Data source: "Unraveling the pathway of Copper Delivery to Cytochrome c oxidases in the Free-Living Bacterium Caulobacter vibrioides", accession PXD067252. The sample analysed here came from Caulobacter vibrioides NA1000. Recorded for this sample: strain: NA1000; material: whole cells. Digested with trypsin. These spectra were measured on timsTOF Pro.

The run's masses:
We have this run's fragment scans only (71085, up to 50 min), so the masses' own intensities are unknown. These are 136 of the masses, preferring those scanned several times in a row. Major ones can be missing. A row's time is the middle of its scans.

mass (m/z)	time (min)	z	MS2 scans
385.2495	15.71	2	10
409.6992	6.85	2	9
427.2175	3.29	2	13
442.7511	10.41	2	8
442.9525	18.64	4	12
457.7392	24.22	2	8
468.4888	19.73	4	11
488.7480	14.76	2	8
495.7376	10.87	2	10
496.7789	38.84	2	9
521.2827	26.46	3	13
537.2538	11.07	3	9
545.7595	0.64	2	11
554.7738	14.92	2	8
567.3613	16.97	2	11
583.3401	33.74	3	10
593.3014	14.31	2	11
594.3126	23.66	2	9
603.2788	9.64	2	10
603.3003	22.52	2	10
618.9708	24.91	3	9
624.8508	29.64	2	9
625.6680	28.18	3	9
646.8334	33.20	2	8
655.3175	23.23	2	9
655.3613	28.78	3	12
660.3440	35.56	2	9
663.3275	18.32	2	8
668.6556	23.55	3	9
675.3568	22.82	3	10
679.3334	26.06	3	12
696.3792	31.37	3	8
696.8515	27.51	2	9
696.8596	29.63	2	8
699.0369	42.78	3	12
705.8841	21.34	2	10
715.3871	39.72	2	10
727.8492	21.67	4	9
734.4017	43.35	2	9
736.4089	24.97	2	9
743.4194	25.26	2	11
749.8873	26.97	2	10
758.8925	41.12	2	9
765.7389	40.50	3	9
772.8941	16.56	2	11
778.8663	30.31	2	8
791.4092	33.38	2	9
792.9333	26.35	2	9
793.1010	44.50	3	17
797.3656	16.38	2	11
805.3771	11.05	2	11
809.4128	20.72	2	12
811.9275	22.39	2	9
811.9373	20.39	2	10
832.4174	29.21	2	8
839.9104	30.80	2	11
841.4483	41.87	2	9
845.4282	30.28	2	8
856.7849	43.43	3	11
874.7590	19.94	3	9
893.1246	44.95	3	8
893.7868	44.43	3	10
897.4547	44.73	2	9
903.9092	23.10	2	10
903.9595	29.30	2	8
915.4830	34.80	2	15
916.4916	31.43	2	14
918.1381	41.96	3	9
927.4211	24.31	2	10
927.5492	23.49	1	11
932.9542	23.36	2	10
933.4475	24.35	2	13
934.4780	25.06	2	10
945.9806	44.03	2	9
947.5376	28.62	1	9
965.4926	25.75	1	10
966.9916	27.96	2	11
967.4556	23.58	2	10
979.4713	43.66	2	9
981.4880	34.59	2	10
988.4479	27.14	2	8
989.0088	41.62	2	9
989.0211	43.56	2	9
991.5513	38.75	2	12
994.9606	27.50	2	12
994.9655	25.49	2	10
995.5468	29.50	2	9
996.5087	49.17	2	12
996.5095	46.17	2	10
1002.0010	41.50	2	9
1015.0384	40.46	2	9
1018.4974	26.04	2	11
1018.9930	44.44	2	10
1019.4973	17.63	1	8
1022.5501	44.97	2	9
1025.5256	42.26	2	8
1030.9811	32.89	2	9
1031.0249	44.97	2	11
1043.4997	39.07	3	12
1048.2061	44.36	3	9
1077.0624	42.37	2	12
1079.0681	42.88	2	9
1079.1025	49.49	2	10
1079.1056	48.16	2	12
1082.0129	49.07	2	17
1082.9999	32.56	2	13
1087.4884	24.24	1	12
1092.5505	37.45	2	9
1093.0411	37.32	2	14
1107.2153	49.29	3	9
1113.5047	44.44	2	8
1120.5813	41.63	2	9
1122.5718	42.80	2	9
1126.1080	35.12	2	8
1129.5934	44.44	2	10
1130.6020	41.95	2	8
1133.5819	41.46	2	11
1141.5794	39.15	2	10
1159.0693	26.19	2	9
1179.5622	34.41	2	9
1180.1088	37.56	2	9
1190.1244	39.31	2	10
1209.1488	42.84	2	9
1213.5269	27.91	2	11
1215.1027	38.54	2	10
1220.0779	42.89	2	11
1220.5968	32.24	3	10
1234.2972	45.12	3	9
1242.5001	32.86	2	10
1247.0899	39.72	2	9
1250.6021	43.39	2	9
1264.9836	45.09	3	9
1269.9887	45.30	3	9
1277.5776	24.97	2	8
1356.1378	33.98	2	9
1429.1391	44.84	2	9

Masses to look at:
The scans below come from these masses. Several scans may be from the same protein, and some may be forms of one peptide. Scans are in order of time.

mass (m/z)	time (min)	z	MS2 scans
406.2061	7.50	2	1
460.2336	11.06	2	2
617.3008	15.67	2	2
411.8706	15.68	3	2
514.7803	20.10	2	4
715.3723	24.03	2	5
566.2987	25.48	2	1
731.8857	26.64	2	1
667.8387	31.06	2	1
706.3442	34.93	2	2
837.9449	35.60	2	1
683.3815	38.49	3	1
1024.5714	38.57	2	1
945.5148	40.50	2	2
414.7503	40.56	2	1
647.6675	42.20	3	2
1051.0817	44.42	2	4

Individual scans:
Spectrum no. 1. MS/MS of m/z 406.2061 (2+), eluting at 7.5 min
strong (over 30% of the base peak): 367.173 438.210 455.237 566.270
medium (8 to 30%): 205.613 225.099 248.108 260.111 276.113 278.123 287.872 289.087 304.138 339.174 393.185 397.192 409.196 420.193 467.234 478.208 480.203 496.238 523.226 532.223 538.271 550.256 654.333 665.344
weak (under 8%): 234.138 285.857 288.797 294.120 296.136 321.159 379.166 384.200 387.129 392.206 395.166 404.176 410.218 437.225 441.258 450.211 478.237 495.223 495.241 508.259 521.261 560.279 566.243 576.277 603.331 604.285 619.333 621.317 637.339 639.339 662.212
Candidates:
#1 ASHAAQVQ	highly likely
Ions assigned:
b3-H2O 278.123
b3 296.136
b4 367.173
a5 410.218
b5 438.210
a6 538.271
b6 566.270
a7 637.339
b7 665.344

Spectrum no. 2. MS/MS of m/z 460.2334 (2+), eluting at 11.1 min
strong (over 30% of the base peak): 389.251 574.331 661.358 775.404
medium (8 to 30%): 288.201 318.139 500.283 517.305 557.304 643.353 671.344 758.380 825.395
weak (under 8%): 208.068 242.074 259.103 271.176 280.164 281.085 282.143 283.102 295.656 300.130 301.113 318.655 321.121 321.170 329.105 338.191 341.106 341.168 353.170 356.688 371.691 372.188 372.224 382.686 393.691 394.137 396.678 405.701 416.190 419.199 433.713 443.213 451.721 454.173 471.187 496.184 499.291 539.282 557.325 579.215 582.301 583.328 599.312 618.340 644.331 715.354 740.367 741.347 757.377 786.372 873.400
Candidates:
#1 GSNSGQTLR	almost certain
Ions assigned:
b3-NH3 242.074
b3 259.103
y2-NH3 271.176
y2 288.201
b4-NH3 329.105
y3-NH3 372.224
y3 389.251
parent-NH3++ 451.721
y4-H2O 499.291
y4-NH3 500.283
y4 517.305
y5-NH3 557.304
y5 574.331
y6-H2O 643.353
y6-NH3 644.331
y6 661.358
y7-NH3 758.380
y7 775.404

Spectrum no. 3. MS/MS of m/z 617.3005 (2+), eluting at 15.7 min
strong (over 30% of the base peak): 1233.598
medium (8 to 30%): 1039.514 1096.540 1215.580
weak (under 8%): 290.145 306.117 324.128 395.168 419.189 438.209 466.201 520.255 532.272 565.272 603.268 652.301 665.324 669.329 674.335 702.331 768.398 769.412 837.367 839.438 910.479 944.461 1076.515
Candidates:
#1 HGEAAVHIEDR	almost certain
Ions assigned:
y2 290.145
b3-H2O 306.117
b3 324.128
b4 395.168
y3 419.189
a5 438.209
b5 466.201
y9++ 520.255
y4 532.272
b6 565.272
y5-NH3 652.301
y5 669.329
a7 674.335
b7 702.331
y6 768.398
y7 839.438
y8 910.479
b9 944.461
y9 1039.514
y10 1096.540
parent 1233.598

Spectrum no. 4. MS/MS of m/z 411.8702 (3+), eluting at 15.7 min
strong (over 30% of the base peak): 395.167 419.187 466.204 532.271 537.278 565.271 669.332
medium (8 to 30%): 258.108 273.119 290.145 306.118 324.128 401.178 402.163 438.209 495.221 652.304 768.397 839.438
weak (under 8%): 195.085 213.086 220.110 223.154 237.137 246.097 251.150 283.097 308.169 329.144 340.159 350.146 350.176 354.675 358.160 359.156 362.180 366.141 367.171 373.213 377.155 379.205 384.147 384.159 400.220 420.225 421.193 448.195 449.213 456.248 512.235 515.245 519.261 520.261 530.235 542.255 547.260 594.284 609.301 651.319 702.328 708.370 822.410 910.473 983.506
Same neutral mass as scan 3, in a different charge state and at about the same time. Recurring here: that scan's y2, y3, y4, y5, y6, y7, y8 and y9++.
Candidates:
#1 HGEAAVHIEDR	almost certain
Ions assigned:
b2 195.085
int. HI-CO 223.154
int. HI 251.150
int. GEA 258.108
y2-NH3 273.119
y2 290.145
b3-H2O 306.118
int. AVH 308.169
b3 324.128
int. GEAA 329.144
int. IED 358.160
a4 367.171
b4-H2O 377.155
int. AAVH 379.205
b4 395.167
y3-H2O 401.178
y3-NH3 402.163
y3 419.187
y7++ 420.225
a5 438.209
b5-H2O 448.195
b5 466.204
int. HIED 495.221
y4-NH3 515.245
y9++ 520.261
y4 532.271
a6 537.278
b6-H2O 547.260
b6 565.271
y5-H2O 651.319
y5-NH3 652.304
y5 669.332
b7 702.328
y6 768.397
y7-NH3 822.410
y7 839.438
y8 910.473

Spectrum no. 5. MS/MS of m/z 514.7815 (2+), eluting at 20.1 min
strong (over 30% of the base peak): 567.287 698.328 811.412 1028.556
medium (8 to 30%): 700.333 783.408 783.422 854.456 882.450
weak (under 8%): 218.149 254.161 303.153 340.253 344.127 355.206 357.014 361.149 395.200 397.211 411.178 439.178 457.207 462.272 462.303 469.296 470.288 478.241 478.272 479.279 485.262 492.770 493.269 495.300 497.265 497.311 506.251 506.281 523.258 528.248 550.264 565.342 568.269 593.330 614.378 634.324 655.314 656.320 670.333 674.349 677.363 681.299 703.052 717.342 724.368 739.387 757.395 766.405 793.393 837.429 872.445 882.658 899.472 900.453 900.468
Candidates:
#1 RPTPDMLAK	almost certain
Ions assigned:
y2 218.149
b2 254.161
int. PDM 344.127
b3 355.206
b7-H2O++ 397.211
int. PDML 457.207
y4 462.272
int. PDMLA 528.248
b5-NH3 550.264
b5 567.287
int. PTPDML 655.314
a6 670.333
y6 674.349
b6-NH3 681.299
b6 698.328
y7-H2O 757.395
b7-H2O 793.393
b7 811.412
y8-H2O 854.456
y8 872.445
b8 882.450
parent 1028.556

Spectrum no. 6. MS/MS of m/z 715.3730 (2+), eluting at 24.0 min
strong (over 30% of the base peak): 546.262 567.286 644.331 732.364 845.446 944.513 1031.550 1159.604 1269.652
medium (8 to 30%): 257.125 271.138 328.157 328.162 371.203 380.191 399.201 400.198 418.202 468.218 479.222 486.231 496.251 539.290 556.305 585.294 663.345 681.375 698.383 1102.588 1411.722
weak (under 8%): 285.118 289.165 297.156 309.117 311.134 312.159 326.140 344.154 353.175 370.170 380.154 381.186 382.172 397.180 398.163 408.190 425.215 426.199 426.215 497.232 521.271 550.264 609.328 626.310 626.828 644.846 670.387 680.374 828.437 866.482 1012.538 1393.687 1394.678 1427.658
Candidates:
#1 AAQGASVISVQENR	almost certain
Ions assigned:
int. AQG 257.125
b3 271.138
y2 289.165
b4-NH3 311.134
b4 328.162
int. QGAS 344.154
a5 371.203
b5-H2O 381.186
b5-NH3 382.172
b5 399.201
y3-H2O 400.198
y3 418.202
b6-H2O 468.218
b6 486.231
y4 546.262
b7-H2O 567.286
b7 585.294
y12++ 644.331
a8 670.387
b8-H2O 680.374
b8 698.383
y6 732.364
y7 845.446
b10-H2O 866.482
y8 944.513
b11 1012.538
y9 1031.550
y10 1102.588
y11 1159.604
y12-H2O 1269.652

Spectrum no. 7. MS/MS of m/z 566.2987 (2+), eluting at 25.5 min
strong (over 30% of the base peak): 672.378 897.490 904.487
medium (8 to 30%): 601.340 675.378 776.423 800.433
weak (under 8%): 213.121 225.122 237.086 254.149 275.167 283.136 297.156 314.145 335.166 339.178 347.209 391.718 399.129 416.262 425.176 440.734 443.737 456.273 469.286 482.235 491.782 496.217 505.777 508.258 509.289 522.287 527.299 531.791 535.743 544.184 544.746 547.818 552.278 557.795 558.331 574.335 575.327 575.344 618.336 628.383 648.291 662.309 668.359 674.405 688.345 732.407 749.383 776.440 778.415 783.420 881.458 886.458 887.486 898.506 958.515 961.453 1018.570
Candidates:
#1 SFPQAGQGALR	almost certain
Ions assigned:
int. PQA 297.156
int. AGQG 314.145
y4 416.262
y9-NH3++ 440.734
int. PQAGQ 482.235
y5-NH3 527.299
y6 601.340
y7 672.378
y8 800.433
y9 897.490

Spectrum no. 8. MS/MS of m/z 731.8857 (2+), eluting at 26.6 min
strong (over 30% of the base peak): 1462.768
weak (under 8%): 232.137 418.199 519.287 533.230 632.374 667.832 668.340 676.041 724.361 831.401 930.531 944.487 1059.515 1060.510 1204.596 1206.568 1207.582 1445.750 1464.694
Candidates:
#1 KKFDLGQIDADGR	almost certain
Ions assigned:
y2 232.137
y4 418.199
b4 519.287
y5 533.230
b5 632.374
y12++ 667.832
y12++ 13C 668.340
y8 831.401
b8 930.531
y9 944.487
y10 1059.515
y11 1206.568

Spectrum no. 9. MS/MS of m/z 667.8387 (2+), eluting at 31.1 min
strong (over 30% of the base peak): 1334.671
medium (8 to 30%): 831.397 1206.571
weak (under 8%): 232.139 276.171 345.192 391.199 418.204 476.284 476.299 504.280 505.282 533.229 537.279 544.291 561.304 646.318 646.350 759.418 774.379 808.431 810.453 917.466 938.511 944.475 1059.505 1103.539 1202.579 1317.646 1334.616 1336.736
Compared with scan 8, this peptide measures about 128.09 Da lighter. The peaks in common include scan 8's y2, y4, y5, y8, y9, y10 and y11. Shifted by that mass: that scan's b4 to 391.199 (b3 here), b5 to 504.280 (b4 here).
Candidates:
#1 KFDLGQIDADGR	almost certain
Ions assigned:
y2 232.139
b2 276.171
b3 391.199
y4 418.204
a4 476.284
b4 504.280
y5 533.229
b5 561.304
y6 646.318
y7 774.379
y8 831.397
b8 917.466
y9 944.475
y10 1059.505
b10 1103.539
y11 1206.571
parent 1334.671

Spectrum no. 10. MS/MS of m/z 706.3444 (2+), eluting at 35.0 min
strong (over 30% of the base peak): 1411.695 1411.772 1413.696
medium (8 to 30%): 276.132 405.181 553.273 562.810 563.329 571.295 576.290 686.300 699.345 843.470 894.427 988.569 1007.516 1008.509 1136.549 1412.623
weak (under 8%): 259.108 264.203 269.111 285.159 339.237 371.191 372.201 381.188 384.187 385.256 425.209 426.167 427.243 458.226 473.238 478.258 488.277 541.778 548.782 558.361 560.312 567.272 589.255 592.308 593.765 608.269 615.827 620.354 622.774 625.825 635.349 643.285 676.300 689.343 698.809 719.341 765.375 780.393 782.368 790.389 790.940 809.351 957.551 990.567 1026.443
Candidates:
#1 FQELDGYALEAR	highly likely
Ions assigned:
b2-NH3 259.108
b2 276.132
b3 405.181
y4 488.277
y8 894.427
y9 1007.516
y10 1136.549

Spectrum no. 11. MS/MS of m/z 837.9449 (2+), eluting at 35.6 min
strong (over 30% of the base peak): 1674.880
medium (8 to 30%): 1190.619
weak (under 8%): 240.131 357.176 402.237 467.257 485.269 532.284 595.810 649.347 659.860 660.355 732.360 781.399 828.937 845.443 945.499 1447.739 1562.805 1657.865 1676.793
Candidates:
#1 INEKPFTIAEAQSAR	almost certain
Ions assigned:
b3 357.176
b4-H2O 467.257
b4 485.269
y5 532.284
y11++ 595.810
y12++ 659.860
y7 732.360
y14++ 781.399
parent-H2O++ 828.937
y8 845.443
y11 1190.619
y13 1447.739
parent 1674.880

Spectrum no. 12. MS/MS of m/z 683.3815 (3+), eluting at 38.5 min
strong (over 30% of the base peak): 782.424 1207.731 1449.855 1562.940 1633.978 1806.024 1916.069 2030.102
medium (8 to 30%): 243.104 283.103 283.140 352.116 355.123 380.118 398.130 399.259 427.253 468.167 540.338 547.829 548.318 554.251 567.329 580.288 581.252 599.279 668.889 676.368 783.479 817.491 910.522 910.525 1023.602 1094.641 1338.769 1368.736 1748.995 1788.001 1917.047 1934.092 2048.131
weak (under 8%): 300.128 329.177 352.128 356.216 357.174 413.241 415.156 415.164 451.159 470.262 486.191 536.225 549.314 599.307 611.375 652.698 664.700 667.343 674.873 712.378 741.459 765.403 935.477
Candidates:
#1 GGQGDALIELAIKPHPIYR	almost certain
Ions assigned:
b3 243.104
b4-NH3 283.103
b4 300.128
int. LIE 356.216
int. GDAL 357.174
b5-NH3 398.130
int. DALI 413.241
b5 415.156
int. ALIE 427.253
b6 486.191
y9++ 547.829
y4 548.318
b7 599.279
y11++ 668.889
y6-NH3 765.403
y6 782.424
y14++ 817.491
y7 910.525
y8 1023.602
y9 1094.641
y10 1207.731
y12 1449.855
y13 1562.940
y14 1633.978
y15 1748.995
y16-H2O 1788.001
y16 1806.024
y17-H2O 1916.069
y17-NH3 1917.047
y17 1934.092
parent 2048.131

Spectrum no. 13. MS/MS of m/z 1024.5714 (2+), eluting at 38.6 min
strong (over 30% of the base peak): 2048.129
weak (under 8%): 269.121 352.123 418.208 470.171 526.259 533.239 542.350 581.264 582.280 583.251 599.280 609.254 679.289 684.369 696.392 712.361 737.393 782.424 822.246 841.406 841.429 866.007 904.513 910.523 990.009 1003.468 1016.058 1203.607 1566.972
The same neutral mass as scan 12, in a different charge state and at about the same time. The peaks in common include scan 12's b7, y6 and y7.
Candidates:
#1 GGQGDALIELAIKPHPIYR	highly likely
Ions assigned:
b7-H2O 581.264
b7 599.280
a8 684.369
b8 712.361
y6 782.424
b9 841.406
y15-H2O++ 866.007
y7 910.523
parent-NH3++ 1016.058
parent 2048.129

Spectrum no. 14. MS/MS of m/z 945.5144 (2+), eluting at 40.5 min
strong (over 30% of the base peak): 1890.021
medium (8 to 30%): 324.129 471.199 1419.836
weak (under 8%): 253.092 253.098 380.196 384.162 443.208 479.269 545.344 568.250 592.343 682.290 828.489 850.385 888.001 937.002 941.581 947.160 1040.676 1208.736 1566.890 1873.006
Candidates:
#1 DHAFPNPAVLPSVVVTAR	almost certain
Ions assigned:
b2 253.092
b3 324.129
int. PNPA 380.196
b4 471.199
y5 545.344
b5 568.250
int. PNPAVL 592.343
b6 682.290
y8 828.489
b8 850.385
y17++ 888.001
parent-NH3++ 937.002
y9 941.581
y12 1208.736
y14 1419.836
y15 1566.890
parent 1890.021

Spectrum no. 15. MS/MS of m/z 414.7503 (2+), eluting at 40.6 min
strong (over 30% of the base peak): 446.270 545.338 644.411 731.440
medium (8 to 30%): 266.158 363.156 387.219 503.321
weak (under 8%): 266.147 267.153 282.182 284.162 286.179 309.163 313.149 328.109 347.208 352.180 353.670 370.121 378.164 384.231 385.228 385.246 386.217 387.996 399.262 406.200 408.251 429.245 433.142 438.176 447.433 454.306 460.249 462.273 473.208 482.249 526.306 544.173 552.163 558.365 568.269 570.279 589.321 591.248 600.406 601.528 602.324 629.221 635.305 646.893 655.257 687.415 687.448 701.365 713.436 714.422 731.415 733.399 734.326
Candidates:
#1 PSVVVTAR	almost certain
Ions assigned:
b3-H2O 266.147
b3 284.162
int. SVV 286.179
y3 347.208
int. SVVV 385.246
int. VVVT 399.262
y4-NH3 429.245
y4 446.270
y5 545.338
y6 644.411
y7-H2O 713.436
y7-NH3 714.422
y7 731.440

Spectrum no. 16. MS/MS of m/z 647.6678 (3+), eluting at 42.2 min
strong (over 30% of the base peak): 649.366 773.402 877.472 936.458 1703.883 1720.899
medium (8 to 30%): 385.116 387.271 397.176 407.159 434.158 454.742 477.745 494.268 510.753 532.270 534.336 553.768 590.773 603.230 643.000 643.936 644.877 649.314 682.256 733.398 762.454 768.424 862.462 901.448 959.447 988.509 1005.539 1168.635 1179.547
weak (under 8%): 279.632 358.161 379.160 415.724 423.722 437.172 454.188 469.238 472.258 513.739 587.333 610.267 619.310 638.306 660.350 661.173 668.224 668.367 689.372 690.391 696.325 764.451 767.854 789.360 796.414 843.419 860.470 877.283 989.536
Candidates:
#1 GYGERPIYQDLDFLVR	almost certain
Ions assigned:
a4 379.160
y3 387.271
b4 407.159
y8-H2O++ 494.268
y4 534.336
b11-NH3++ 638.306
y5 649.366
y6 762.454
b7 773.402
y7 877.472
b8 936.458
y8-NH3 988.509
y8 1005.539
b10 1179.547
y14-NH3 1703.883
y14 1720.899

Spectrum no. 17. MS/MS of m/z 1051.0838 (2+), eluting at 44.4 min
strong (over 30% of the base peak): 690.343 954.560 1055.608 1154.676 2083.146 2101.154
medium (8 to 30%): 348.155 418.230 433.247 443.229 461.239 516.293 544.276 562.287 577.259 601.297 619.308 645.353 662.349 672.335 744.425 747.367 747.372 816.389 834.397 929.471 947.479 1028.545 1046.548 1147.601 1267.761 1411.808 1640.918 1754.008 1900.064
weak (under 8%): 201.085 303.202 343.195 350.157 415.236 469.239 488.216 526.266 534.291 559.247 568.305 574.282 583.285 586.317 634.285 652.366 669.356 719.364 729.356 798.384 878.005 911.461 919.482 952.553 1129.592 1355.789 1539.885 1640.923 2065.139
Candidates:
#1 EAFITGAGSLVTPIVQVDGVK	almost certain
Ions assigned:
b2 201.085
y3 303.202
int. ITGA 343.195
b3 348.155
y4 418.230
a4 433.247
b4-H2O 443.229
b4 461.239
a5 534.291
b5-H2O 544.276
b5 562.287
b6-H2O 601.297
b6 619.308
y6 645.353
int. PIVQVD 652.366
a7 662.349
b7-H2O 672.335
b7 690.343
b8-H2O 729.356
y7 744.425
b8 747.367
b9-H2O 816.389
b9 834.397
a10 919.482
b10-H2O 929.471
b10 947.479
y9 954.560
b11-H2O 1028.545
b11 1046.548
y10 1055.608
b12-H2O 1129.592
b12 1147.601
y11 1154.676
y12 1267.761
y14 1411.808
y16 1539.885
y17 1640.923
y18 1754.008
parent 2101.154

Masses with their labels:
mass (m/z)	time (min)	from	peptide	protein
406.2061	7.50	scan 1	ASHAAQVQ	Probable ATP-binding protein YbiT (A0A0H3C5C8)
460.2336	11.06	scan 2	GSNSGQTLR	DnaJ-class molecular chaperone (A0A0H3CBN0)
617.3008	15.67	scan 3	HGEAAVHIEDR	Probable branched-chain-amino-acid aminotransferase (A0A0H3CAD9)
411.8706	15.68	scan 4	HGEAAVHIEDR	Probable branched-chain-amino-acid aminotransferase (A0A0H3CAD9)
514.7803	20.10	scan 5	RPTPDMLAK	Short-chain acyl-CoA hydrolase (A0A0H3CC32)
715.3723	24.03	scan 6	AAQGASVISVQENR	Probable branched-chain-amino-acid aminotransferase (A0A0H3CAD9)
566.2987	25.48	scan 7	SFPQAGQGALR	Probable ATP-binding protein YbiT (A0A0H3C5C8)
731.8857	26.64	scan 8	KKFDLGQIDADGR	DnaJ-class molecular chaperone (A0A0H3CBN0)
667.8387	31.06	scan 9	KFDLGQIDADGR	DnaJ-class molecular chaperone (A0A0H3CBN0)
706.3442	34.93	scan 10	FQELDGYALEAR	Probable ATP-binding protein YbiT (A0A0H3C5C8)
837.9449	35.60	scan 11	INEKPFTIAEAQSAR	Probable branched-chain-amino-acid aminotransferase (A0A0H3CAD9)
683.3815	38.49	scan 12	GGQGDALIELAIKPHPIYR	DnaJ-class molecular chaperone (A0A0H3CBN0)
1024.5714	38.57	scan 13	GGQGDALIELAIKPHPIYR	DnaJ-class molecular chaperone (A0A0H3CBN0)
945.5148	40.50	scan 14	DHAFPNPAVLPSVVVTAR	Probable branched-chain-amino-acid aminotransferase (A0A0H3CAD9)
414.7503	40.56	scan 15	PSVVVTAR	Probable branched-chain-amino-acid aminotransferase (A0A0H3CAD9)
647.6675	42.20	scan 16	GYGERPIYQDLDFLVR	Probable ATP-binding protein YbiT (A0A0H3C5C8)
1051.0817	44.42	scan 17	EAFITGAGSLVTPIVQVDGVK	Probable branched-chain-amino-acid aminotransferase (A0A0H3CAD9)

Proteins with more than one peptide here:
- Scans 1, 7, 10 and 16: 4 peptides of Probable ATP-binding protein YbiT (CCNA_01050, A0A0H3C5C8). These scans cover residues 129-140, 282-289, 333-348 and 413-423 of its 542 residues.
- Scans 2, 8, 9, 12 and 13: 4 peptides of DnaJ-class molecular chaperone (CCNA_02860, A0A0H3CBN0). These scans cover residues 63-75, 199-217 and 256-264 of its 314 residues.
- Scans 3, 4, 6, 11, 14, 15 and 17: 6 peptides of Probable branched-chain-amino-acid aminotransferase (CCNA_01818, A0A0H3CAD9). These scans cover residues 14-24, 101-118, 129-142 and 226-261 of its 287 residues.